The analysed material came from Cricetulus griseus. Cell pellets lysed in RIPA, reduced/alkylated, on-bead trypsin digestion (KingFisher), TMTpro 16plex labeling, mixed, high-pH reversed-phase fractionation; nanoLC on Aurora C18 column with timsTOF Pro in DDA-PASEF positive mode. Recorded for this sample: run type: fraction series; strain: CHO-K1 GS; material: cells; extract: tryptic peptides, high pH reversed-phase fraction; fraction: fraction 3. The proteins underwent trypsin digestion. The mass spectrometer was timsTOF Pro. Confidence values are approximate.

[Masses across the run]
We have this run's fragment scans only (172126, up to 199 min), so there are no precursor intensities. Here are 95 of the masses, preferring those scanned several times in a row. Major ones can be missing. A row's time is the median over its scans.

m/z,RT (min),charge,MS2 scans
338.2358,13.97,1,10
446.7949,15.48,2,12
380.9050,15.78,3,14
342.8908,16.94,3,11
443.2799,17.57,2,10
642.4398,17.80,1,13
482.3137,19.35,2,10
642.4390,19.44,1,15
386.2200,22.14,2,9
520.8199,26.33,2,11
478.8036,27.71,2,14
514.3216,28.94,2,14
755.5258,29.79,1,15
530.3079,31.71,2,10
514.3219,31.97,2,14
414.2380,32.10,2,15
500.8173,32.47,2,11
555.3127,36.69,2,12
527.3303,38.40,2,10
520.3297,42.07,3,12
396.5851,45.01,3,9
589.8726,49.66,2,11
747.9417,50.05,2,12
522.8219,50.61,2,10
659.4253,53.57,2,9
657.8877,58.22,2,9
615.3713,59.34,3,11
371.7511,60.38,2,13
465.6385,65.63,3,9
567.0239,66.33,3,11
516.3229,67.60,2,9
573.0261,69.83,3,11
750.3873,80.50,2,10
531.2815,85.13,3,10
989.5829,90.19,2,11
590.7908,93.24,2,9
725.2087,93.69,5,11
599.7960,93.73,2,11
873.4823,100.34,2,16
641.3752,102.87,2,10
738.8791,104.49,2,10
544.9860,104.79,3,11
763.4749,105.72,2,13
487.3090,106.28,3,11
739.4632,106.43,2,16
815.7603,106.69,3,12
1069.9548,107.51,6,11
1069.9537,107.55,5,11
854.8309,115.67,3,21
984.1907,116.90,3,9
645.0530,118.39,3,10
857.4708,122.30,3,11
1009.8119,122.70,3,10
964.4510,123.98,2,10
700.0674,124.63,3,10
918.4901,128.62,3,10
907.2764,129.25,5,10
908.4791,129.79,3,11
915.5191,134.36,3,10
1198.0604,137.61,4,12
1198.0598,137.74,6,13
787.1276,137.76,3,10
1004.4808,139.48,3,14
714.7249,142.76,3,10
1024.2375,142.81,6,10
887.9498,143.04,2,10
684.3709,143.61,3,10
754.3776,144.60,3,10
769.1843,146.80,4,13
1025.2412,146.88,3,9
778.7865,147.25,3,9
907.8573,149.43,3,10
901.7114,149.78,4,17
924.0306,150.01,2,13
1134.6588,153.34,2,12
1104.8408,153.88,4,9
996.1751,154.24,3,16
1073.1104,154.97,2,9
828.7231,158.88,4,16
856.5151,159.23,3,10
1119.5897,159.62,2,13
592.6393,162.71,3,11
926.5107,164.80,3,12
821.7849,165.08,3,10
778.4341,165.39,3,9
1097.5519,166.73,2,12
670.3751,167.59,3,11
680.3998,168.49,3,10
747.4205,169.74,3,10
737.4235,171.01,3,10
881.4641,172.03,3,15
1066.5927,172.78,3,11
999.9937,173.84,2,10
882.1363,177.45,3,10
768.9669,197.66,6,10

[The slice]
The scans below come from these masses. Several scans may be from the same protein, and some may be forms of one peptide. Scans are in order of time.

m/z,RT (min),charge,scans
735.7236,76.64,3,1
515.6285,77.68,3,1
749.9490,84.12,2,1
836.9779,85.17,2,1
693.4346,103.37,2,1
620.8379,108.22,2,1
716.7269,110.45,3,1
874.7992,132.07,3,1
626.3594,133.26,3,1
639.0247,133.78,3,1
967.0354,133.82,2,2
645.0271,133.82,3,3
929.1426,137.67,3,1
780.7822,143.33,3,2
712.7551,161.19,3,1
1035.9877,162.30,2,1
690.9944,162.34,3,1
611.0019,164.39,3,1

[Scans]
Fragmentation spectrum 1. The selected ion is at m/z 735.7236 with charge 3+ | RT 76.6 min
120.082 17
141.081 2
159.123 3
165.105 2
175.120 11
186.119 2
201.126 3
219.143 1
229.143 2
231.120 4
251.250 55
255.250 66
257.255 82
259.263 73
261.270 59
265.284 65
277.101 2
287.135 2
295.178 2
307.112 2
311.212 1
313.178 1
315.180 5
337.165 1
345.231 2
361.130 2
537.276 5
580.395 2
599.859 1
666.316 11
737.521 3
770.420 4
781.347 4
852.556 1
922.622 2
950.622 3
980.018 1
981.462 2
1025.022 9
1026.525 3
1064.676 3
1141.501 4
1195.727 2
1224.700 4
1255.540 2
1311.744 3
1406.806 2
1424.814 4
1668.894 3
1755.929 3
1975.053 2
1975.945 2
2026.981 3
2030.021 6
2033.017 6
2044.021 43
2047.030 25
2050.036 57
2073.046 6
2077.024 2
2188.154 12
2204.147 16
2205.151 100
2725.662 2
Hits:
1. [+304.2071]-K[+304.2071]NVNC[+57.0215]SIDESFQR - 90%
Ions assigned: 120.08 -> immonium F | 175.12 -> y1 | 537.28 -> y4 | 666.32 -> y5 | 737.52 -> b1 | 770.42 -> b8(2+) | 781.35 -> y6 | 922.62 -> a3 | 950.62 -> b3 | 981.46 -> y8 | 1064.68 -> b4 | 1141.50 -> y9 | 1224.70 -> b5 | 1255.54 -> y10 | 1311.74 -> b6 | 1406.81 -> b7-H2O | 1424.81 -> b7 | 1668.89 -> b9 | 1755.93 -> b10 | 2205.15 -> precursor

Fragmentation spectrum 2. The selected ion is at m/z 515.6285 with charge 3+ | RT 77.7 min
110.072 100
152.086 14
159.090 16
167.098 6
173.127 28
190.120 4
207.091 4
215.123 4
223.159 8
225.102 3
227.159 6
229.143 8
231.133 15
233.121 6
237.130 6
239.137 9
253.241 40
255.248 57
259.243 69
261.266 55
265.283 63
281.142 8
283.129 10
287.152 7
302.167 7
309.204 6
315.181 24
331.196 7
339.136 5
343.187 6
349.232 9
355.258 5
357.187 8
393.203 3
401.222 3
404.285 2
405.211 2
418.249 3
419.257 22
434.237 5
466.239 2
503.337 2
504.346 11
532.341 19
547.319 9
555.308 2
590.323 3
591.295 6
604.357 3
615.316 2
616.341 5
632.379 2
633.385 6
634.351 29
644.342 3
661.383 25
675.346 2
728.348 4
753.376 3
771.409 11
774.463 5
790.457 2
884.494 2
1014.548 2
Hits:
1. [+304.2071]-NLELHSLTTGR - 99%
Ions assigned: 110.07 -> immonium H | 167.10 -> y3(2+) | 315.18 -> y3-H2O | 419.26 -> b1 | 434.24 -> y4 | 504.35 -> a2 | 532.34 -> b2 | 547.32 -> y5 | 616.34 -> y6-H2O | 633.39 -> a3 | 634.35 -> y6 | 661.38 -> b3 | 771.41 -> y7 | 774.46 -> b4 | 884.49 -> y8

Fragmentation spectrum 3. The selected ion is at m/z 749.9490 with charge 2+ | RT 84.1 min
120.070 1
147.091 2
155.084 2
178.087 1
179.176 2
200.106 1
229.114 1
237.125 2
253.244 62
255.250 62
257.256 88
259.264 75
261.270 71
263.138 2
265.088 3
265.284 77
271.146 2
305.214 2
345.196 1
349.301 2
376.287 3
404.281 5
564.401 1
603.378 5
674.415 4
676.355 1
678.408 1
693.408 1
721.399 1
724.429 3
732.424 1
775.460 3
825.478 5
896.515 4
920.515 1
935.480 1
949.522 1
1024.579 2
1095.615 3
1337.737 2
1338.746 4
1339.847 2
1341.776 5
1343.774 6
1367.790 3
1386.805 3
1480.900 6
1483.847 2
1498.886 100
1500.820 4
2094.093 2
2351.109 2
Hits:
1. [+304.2071]-VAQATC[+57.0215]K[+304.2071]L - 90%
Ions assigned: 305.21 -> intact tag | 376.29 -> a1 | 404.28 -> b1 | 564.40 -> y2 | 603.38 -> b3 | 674.42 -> b4 | 724.43 -> y3 | 775.46 -> b5 | 825.48 -> y4 | 896.52 -> y5 | 935.48 -> b6 | 1024.58 -> y6 | 1095.62 -> y7 | 1367.79 -> b7 | 1498.89 -> precursor

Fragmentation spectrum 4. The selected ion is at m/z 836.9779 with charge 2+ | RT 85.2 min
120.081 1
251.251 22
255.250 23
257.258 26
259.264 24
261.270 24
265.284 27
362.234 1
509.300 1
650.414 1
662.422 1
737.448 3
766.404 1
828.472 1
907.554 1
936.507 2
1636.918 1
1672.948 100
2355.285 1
Hits:
1. [+304.2071]-GFQEAVSAGAK[+304.2071] - 90%
Ions assigned: 120.08 -> immonium F | 362.23 -> b1 | 509.30 -> b2 | 650.41 -> y4 | 737.45 -> y5 | 766.40 -> b4 | 828.47 -> precursor-NH3(2+) | 907.55 -> y7 | 936.51 -> b6 | 1672.95 -> precursor

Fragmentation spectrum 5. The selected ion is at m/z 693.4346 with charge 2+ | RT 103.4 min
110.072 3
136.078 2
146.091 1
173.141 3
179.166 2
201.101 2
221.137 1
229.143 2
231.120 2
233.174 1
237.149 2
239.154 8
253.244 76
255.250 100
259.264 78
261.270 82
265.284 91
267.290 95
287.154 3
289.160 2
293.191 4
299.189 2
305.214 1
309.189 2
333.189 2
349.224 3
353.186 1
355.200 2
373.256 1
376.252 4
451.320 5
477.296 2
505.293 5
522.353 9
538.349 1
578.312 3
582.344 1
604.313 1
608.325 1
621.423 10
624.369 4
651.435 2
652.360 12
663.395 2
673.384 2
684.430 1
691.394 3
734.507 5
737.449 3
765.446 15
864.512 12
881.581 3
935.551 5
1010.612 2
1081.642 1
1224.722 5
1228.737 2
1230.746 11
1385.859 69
Hits:
1. [+304.2071]-AEFIVAK[+304.2071] - 85%
2. anything else - 15%
Ions assigned: 305.21 -> intact tag | 376.25 -> b1 | 451.32 -> y1 | 477.30 -> a2 | 505.29 -> b2 | 522.35 -> y2 | 621.42 -> y3 | 624.37 -> a3 | 652.36 -> b3 | 684.43 -> precursor-H2O(2+) | 734.51 -> y4 | 737.45 -> a4 | 765.45 -> b4 | 864.51 -> b5 | 881.58 -> y5 | 935.55 -> b6 | 1010.61 -> y6 | 1385.86 -> precursor

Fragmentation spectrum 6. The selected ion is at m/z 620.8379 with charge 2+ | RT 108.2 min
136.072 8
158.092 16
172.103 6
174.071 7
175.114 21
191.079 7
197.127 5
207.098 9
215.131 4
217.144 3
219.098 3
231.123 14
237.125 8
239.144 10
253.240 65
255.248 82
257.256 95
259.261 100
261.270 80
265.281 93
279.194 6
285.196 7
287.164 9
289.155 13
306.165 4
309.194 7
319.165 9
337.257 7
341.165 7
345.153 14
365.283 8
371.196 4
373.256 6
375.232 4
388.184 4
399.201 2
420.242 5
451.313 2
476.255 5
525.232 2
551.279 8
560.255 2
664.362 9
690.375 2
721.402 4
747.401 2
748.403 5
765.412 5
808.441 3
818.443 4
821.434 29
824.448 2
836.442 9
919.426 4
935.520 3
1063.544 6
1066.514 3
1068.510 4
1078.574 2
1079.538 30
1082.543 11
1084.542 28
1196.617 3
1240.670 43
Hits:
1. [+304.2071]-DMLTAVMR - 90%
Ions assigned: 158.09 -> y1-NH3 | 289.16 -> y5(2+) | 306.17 -> y2 | 420.24 -> b1 | 551.28 -> b2 | 664.36 -> b3 | 747.40 -> b4-H2O | 765.41 -> b4 | 818.44 -> b5-H2O | 821.43 -> y7 | 836.44 -> b5 | 935.52 -> b6 | 1240.67 -> precursor

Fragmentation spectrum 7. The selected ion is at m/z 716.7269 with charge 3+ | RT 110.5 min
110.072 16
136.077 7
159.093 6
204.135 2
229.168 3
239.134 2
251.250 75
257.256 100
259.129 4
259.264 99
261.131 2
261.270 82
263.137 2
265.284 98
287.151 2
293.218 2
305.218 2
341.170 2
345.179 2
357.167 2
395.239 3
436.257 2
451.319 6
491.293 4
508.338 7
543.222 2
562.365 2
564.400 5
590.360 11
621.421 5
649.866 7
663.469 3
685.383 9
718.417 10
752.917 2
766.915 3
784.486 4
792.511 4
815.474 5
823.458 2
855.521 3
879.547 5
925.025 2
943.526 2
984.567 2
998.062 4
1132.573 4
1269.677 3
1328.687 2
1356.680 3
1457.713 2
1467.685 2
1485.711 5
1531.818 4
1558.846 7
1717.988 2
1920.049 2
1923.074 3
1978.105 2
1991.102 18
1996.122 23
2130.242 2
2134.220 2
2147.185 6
Hits:
1. [+304.2071]-WVPQMADHSEVLK[+304.2071] - 90%
Ions assigned: 110.07 -> immonium H | 159.09 -> immonium W | 451.32 -> y1 | 491.29 -> b1 | 562.37 -> a2 | 564.40 -> y2 | 590.36 -> b2 | 663.47 -> y3 | 792.51 -> y4 | 815.47 -> b4 | 879.55 -> y5 | 1132.57 -> b7 | 1356.68 -> b9 | 1457.71 -> a10 | 1467.69 -> b10-H2O | 1485.71 -> b10

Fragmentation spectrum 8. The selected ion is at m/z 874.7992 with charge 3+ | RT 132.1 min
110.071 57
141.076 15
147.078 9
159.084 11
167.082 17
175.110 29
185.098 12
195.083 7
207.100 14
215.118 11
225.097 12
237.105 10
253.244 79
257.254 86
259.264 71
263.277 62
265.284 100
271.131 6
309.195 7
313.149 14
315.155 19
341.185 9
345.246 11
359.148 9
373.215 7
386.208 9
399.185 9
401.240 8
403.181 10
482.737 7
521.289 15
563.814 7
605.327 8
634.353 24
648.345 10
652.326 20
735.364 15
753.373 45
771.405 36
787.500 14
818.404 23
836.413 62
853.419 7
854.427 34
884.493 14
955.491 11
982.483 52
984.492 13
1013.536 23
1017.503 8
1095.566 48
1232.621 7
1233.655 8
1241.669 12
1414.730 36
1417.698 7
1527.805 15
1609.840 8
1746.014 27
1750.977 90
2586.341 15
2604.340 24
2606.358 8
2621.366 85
Relative to scan 2, this peptide measures about 1077.51 Da heavier. Recurring here: scan 2's y6, y7 and y8. Moved by the same mass: scan 2's b2 to 1609.84 (b12 here).
Hits:
1. [+304.2071]-TDMTTQLISSNLELHSLTTGR - 99%
Ions assigned: 110.07 -> immonium H | 386.21 -> y7(2+) | 401.24 -> internal LISS | 521.29 -> b2 | 563.81 -> y10(2+) | 634.35 -> y6 | 652.33 -> b3 | 735.36 -> b4-H2O | 753.37 -> b4 | 771.41 -> y7 | 836.41 -> b5-H2O | 854.43 -> b5 | 884.49 -> y8 | 982.48 -> b6 | 1013.54 -> y9 | 1095.57 -> b7 | 1414.73 -> y13 | 1527.81 -> y14 | 1609.84 -> b12

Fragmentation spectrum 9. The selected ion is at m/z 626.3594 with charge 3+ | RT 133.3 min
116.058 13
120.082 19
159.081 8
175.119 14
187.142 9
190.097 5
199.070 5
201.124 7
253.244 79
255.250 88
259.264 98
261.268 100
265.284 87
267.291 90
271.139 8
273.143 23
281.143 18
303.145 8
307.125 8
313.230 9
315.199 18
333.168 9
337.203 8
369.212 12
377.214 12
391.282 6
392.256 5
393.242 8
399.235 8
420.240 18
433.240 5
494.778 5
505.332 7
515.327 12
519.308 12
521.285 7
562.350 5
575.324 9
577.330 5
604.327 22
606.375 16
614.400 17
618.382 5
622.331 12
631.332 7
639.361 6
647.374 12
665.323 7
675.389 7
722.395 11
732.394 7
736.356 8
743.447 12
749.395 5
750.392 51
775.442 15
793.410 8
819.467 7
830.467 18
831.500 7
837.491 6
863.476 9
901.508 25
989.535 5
Hits:
1. [+304.2071]-DTTQLLASEVVQLR - 99%
Ions assigned: 175.12 -> y1 | 399.24 -> y3-NH3 | 420.24 -> b1 | 515.33 -> y4 | 521.29 -> b2 | 604.33 -> b3-H2O | 614.40 -> y5 | 622.33 -> b3 | 722.40 -> a4 | 732.39 -> b4-H2O | 743.45 -> y6 | 750.39 -> b4 | 830.47 -> y7 | 863.48 -> b5 | 901.51 -> y8

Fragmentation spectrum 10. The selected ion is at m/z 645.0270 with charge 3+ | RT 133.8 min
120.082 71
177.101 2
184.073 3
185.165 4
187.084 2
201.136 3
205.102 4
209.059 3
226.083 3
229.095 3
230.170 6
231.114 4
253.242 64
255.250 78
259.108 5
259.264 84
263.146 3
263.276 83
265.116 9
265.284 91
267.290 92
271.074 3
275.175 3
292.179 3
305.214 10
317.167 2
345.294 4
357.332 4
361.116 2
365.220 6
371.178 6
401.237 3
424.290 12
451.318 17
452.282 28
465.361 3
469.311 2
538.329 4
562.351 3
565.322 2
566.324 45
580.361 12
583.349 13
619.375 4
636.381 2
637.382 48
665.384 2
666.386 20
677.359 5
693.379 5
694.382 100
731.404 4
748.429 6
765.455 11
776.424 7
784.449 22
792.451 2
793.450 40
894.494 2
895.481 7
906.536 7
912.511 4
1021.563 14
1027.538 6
Hits:
1. [+304.2071]-FNQVLDQFGEK[+304.2071] - 99%
Ions assigned: 120.08 -> immonium F | 305.21 -> intact tag | 424.29 -> a1 | 451.32 -> y1 | 452.28 -> b1 | 538.33 -> a2 | 562.35 -> y2-H2O | 566.32 -> b2 | 580.36 -> y2 | 619.38 -> y3-H2O | 637.38 -> y3 | 666.39 -> a3 | 677.36 -> b3-NH3 | 694.38 -> b3 | 765.46 -> a4 | 776.42 -> b4-NH3 | 784.45 -> y4 | 793.45 -> b4 | 894.49 -> y5-H2O | 895.48 -> y5-NH3 | 906.54 -> b5 | 912.51 -> y5 | 1021.56 -> b6 | 1027.54 -> y6

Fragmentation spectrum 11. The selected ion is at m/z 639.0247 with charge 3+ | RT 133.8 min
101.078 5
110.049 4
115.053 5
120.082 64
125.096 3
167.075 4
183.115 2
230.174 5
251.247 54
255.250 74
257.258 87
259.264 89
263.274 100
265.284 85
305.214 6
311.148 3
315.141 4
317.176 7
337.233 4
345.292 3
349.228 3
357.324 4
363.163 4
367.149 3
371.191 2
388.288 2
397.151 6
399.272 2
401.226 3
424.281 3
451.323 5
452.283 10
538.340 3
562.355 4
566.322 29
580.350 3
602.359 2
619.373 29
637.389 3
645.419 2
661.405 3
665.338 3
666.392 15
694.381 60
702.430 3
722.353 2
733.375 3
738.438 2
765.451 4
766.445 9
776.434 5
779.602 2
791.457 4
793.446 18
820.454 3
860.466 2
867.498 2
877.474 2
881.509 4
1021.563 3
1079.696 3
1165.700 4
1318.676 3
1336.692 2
Against scan 10, the neutral mass is about 18.01 Da lighter. Shared peaks include that scan's b1, b2, b3, b4, b6 and y1. Moved by the same mass: that scan's y2 to 562.36, y3 to 619.37, y4 to 766.45.
Hits:
1. [+304.2071]-FNQVLDQFGE[-18.0106]K[+304.2071] - 90%
Ions assigned: 120.08 -> immonium F | 305.21 -> intact tag | 424.28 -> a1 | 451.32 -> y1 | 452.28 -> b1 | 538.34 -> a2 | 562.36 -> y2 | 566.32 -> b2 | 619.37 -> y3 | 666.39 -> a3 | 694.38 -> b3 | 766.45 -> y4 | 776.43 -> b4-NH3 | 793.45 -> b4 | 877.47 -> y5-NH3 | 1021.56 -> b6 | 1336.69 -> b9-NH3

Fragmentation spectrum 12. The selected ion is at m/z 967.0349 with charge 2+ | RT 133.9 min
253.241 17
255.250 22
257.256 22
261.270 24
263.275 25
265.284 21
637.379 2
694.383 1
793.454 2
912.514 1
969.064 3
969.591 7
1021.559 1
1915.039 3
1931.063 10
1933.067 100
The same neutral mass as scan 10, at another charge and at about the same time. The peaks in common include scan 10's b3, b4, b6, y3 and y5.
Hits:
1. [+304.2071]-FNQVLDQFGEK[+304.2071] - 90%
Ions assigned: 637.38 -> y3 | 694.38 -> b3 | 793.45 -> b4 | 912.51 -> y5 | 1021.56 -> b6 | 1933.07 -> precursor

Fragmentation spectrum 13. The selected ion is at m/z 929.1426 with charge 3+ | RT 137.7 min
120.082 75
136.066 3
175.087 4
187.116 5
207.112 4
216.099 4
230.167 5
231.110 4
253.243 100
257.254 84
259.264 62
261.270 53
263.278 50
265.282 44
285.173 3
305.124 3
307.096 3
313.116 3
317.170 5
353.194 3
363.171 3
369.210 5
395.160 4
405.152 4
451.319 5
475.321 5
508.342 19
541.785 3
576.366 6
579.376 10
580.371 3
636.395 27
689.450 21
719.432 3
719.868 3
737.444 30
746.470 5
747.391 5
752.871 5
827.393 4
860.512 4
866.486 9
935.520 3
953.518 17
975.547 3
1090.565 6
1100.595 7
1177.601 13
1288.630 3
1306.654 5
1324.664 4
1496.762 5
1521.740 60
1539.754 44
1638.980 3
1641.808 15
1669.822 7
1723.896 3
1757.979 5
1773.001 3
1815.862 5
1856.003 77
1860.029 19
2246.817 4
Hits: none found

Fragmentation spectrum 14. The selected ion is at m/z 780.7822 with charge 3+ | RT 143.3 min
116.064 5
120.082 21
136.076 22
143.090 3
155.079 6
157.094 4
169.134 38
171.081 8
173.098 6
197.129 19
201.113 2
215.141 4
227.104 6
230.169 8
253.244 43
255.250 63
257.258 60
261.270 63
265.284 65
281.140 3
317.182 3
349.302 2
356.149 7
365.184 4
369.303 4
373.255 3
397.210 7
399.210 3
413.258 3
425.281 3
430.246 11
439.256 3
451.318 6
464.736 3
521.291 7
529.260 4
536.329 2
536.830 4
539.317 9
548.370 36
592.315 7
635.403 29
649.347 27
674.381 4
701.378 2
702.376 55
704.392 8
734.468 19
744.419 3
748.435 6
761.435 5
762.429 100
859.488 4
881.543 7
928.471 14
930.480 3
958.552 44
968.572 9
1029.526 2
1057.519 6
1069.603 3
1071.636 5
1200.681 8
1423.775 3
Hits:
1. [+304.2071]-SEAGLPVIEATSFVSPK[+304.2071] - 99%
Ions assigned: 120.08 -> immonium F | 439.26 -> internal PVIE | 451.32 -> y1 | 521.29 -> b2 | 548.37 -> y2 | 592.32 -> b3 | 635.40 -> y3 | 649.35 -> b4 | 734.47 -> y4 | 744.42 -> b5-H2O | 762.43 -> b5 | 859.49 -> b6 | 881.54 -> y5 | 958.55 -> b7 | 968.57 -> y6 | 1069.60 -> y7 | 1071.64 -> b8 | 1200.68 -> b9

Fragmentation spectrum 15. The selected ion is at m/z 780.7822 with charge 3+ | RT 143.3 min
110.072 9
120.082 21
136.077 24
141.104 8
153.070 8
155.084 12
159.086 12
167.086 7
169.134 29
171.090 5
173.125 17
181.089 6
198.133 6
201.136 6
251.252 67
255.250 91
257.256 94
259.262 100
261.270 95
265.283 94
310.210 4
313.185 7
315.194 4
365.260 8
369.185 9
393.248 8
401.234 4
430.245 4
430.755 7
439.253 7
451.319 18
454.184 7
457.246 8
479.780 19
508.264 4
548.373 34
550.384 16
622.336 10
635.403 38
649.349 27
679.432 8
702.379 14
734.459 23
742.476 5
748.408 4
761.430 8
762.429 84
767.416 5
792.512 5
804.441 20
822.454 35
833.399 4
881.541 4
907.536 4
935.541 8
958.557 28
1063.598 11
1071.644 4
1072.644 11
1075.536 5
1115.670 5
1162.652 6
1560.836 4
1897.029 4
Same precursor as scan 14 and at about the same time. Recurring here: that scan's b4, b5, b7, b8, y1, y2, y3 and y5.
Hits:
1. [+304.2071]-SEAGLPVIEATSFVSPK[+304.2071] - 99%
Ions assigned: 120.08 -> immonium F | 310.21 -> internal LPV | 439.25 -> internal PVIE | 451.32 -> y1 | 548.37 -> y2 | 635.40 -> y3 | 649.35 -> b4 | 762.43 -> b5 | 881.54 -> y5 | 958.56 -> b7 | 1071.64 -> b8

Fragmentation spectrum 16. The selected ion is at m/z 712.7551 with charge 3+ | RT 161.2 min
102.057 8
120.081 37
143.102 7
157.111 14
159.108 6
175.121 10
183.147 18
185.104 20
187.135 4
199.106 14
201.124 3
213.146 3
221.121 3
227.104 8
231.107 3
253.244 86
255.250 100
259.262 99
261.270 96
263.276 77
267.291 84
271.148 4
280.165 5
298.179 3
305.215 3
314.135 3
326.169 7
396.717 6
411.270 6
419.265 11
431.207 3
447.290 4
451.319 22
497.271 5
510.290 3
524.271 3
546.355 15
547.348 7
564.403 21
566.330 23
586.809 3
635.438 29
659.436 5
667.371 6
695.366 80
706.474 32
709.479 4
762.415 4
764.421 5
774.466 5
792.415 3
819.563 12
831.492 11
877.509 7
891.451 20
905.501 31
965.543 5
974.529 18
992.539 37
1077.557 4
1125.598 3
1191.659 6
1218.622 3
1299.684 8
Hits:
1. [+304.2071]-NFEPLSPEVLAALK[+304.2071] - 99%
Ions assigned: 120.08 -> immonium F | 305.22 -> intact tag | 314.14 -> internal SPE | 326.17 -> internal PEV | 419.27 -> b1 | 451.32 -> y1 | 510.29 -> internal PEVLA | 524.27 -> internal PLSPE | 564.40 -> y2 | 566.33 -> b2 | 635.44 -> y3 | 667.37 -> a3 | 695.37 -> b3 | 706.47 -> y4 | 764.42 -> a4 | 792.42 -> b4 | 819.56 -> y5 | 877.51 -> a5 | 905.50 -> b5 | 974.53 -> b6-H2O | 992.54 -> b6 | 1218.62 -> b8 | 1299.68 -> b9-H2O
Probable second peptide in the scan: [+304.2071]-AAVLDGILSVESQASTIR (3+, m/z 712.07): 447.29 -> b2 | 546.36 -> b3 | 659.44 -> b4 | 774.47 -> b5 | 831.49 -> b6 | 891.45 -> y8 | 1077.56 -> y10

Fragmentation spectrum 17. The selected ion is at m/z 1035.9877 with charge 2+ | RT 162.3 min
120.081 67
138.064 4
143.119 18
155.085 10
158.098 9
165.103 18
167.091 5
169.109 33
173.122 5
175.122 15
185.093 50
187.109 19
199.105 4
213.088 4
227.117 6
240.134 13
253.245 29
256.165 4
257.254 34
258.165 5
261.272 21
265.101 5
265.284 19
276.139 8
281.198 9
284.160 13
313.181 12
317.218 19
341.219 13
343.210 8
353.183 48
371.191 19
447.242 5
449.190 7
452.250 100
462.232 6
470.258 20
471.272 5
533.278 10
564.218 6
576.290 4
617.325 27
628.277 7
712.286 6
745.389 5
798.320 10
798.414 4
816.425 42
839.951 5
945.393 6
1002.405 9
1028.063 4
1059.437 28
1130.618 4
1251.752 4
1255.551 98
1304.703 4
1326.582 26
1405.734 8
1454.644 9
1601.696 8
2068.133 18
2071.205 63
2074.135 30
Hits:
1. [+42.0106]-AAVSVFQAPVGGFSFDNC[+57.0215]R - 99%
Ions assigned: 120.08 -> immonium F | 175.12 -> y1 | 185.09 -> b2 | 187.11 -> internal VS | 256.17 -> a3 | 284.16 -> b3 | 353.18 -> b4-H2O | 371.19 -> b4 | 449.19 -> y3 | 452.25 -> b5-H2O | 462.23 -> internal SVFQ | 470.26 -> b5 | 564.22 -> y4 | 617.33 -> b6 | 628.28 -> y11(2+) | 745.39 -> b7 | 798.32 -> y6 | 798.41 -> b8-H2O | 816.43 -> b8 | 945.39 -> y7 | 1002.41 -> y8 | 1059.44 -> y9 | 1255.55 -> y11 | 1326.58 -> y12 | 1454.64 -> y13 | 1601.70 -> y14

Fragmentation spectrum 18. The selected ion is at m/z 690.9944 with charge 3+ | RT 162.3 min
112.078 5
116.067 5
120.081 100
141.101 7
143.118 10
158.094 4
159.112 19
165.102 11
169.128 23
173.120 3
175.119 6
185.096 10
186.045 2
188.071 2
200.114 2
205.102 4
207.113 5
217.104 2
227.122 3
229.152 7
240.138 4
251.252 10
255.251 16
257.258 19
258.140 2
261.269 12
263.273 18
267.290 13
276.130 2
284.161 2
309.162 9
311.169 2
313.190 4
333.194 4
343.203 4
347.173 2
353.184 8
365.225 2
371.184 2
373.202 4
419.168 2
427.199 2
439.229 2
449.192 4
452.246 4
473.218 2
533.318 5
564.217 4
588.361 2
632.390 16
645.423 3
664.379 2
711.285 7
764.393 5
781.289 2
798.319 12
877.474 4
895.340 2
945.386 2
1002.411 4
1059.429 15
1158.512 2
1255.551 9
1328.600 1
Same neutral mass as scan 17, at another charge and at about the same time. Recurring here: scan 17's y1, y3, y4, y6, y7, y8, y9 and y11.
Hits:
1. [+42.0106]-AAVSVFQAPVGGFSFDNC[+57.0215]R - 99%
Ions assigned: 120.08 -> immonium F | 158.09 -> y1-NH3 | 175.12 -> y1 | 284.16 -> b3 | 311.17 -> internal PVGG | 347.17 -> internal FQA | 353.18 -> b4-H2O | 449.19 -> y3 | 452.25 -> b5-H2O | 564.22 -> y4 | 711.29 -> y5 | 781.29 -> y6-NH3 | 798.32 -> y6 | 945.39 -> y7 | 1002.41 -> y8 | 1059.43 -> y9 | 1255.55 -> y11

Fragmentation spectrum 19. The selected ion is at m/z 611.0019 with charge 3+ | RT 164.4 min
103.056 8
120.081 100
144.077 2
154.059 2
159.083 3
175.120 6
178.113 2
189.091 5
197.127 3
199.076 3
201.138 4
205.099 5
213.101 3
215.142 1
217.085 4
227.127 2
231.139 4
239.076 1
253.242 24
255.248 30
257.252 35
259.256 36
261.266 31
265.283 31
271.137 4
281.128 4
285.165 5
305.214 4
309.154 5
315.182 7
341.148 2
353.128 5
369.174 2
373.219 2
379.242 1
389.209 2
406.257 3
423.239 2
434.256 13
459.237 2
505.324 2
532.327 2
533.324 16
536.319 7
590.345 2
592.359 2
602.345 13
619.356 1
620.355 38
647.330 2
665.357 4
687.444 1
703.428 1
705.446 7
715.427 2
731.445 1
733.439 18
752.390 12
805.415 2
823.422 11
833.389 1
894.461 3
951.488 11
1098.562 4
Hits:
1. [+304.2071]-EVSIFGAASELFTR - 99%
Ions assigned: 120.08 -> immonium F | 175.12 -> y1 | 305.21 -> intact tag | 406.26 -> a1 | 423.24 -> y3 | 434.26 -> b1 | 505.32 -> a2 | 533.32 -> b2 | 536.32 -> y4 | 592.36 -> a3 | 602.35 -> b3-H2O | 620.36 -> b3 | 665.36 -> y5 | 705.45 -> a4 | 715.43 -> b4-H2O | 733.44 -> b4 | 752.39 -> y6 | 805.42 -> y7-H2O | 823.42 -> y7 | 894.46 -> y8 | 951.49 -> y9 | 1098.56 -> y10

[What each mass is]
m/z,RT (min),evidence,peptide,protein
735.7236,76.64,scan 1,[+304.2071]-K[+304.2071]NVNC[+57.0215]SIDESFQR,Hmgcl
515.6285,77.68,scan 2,[+304.2071]-NLELHSLTTGR,Psmb7
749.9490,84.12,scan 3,[+304.2071]-VAQATC[+57.0215]K[+304.2071]L,Hmgcl
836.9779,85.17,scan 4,[+304.2071]-GFQEAVSAGAK[+304.2071],Hmgcl
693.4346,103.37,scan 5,[+304.2071]-AEFIVAK[+304.2071],26S proteasome non-ATPase regulatory subunit 3 (A0A9J7G9V4)
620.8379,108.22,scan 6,[+304.2071]-DMLTAVMR,Hmgcl
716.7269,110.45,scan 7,[+304.2071]-WVPQMADHSEVLK[+304.2071],Hmgcl
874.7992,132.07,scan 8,[+304.2071]-TDMTTQLISSNLELHSLTTGR,Psmb7
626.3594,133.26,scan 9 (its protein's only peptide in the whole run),[+304.2071]-DTTQLLASEVVQLR,Camsap2 (rests on one peptide)
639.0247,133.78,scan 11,[+304.2071]-FNQVLDQFGE[-18.0106]K[+304.2071],26S proteasome non-ATPase regulatory subunit 3 (A0A9J7G9V4)
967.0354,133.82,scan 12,[+304.2071]-FNQVLDQFGEK[+304.2071],26S proteasome non-ATPase regulatory subunit 3 (A0A9J7G9V4)
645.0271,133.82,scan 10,[+304.2071]-FNQVLDQFGEK[+304.2071],26S proteasome non-ATPase regulatory subunit 3 (A0A9J7G9V4)
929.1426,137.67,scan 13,no label,-
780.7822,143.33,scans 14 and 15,[+304.2071]-SEAGLPVIEATSFVSPK[+304.2071],Hmgcl
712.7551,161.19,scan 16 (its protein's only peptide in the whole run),[+304.2071]-NFEPLSPEVLAALK[+304.2071],ORC1 (rests on one peptide)
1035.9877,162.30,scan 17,[+42.0106]-AAVSVFQAPVGGFSFDNC[+57.0215]R,Psmb7
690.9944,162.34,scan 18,[+42.0106]-AAVSVFQAPVGGFSFDNC[+57.0215]R,Psmb7
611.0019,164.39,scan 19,[+304.2071]-EVSIFGAASELFTR,Hmgcl

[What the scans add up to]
- Scans 1, 3, 4, 6, 7, 14, 15 and 19: 7 peptides of Hydroxymethylglutaryl-CoA lyase, mitochondrial (Hmgcl, A0A9J7FCZ1). These scans cover residues 73-102, 121-158, 225-232 and 327-334 of its 334 residues.
- Scans 2, 8, 17 and 18: 3 peptides of Proteasome subunit beta (Psmb7, G3I9D3). These scans cover residues 2-20 and 95-115 of its 277 residues.
- Scans 5, 10, 11 and 12: 2 peptides of 26S proteasome non-ATPase regulatory subunit 3 (LOC100759692, A0A9J7G9V4). These scans cover residues 372-382 and 431-437 of its 531 residues.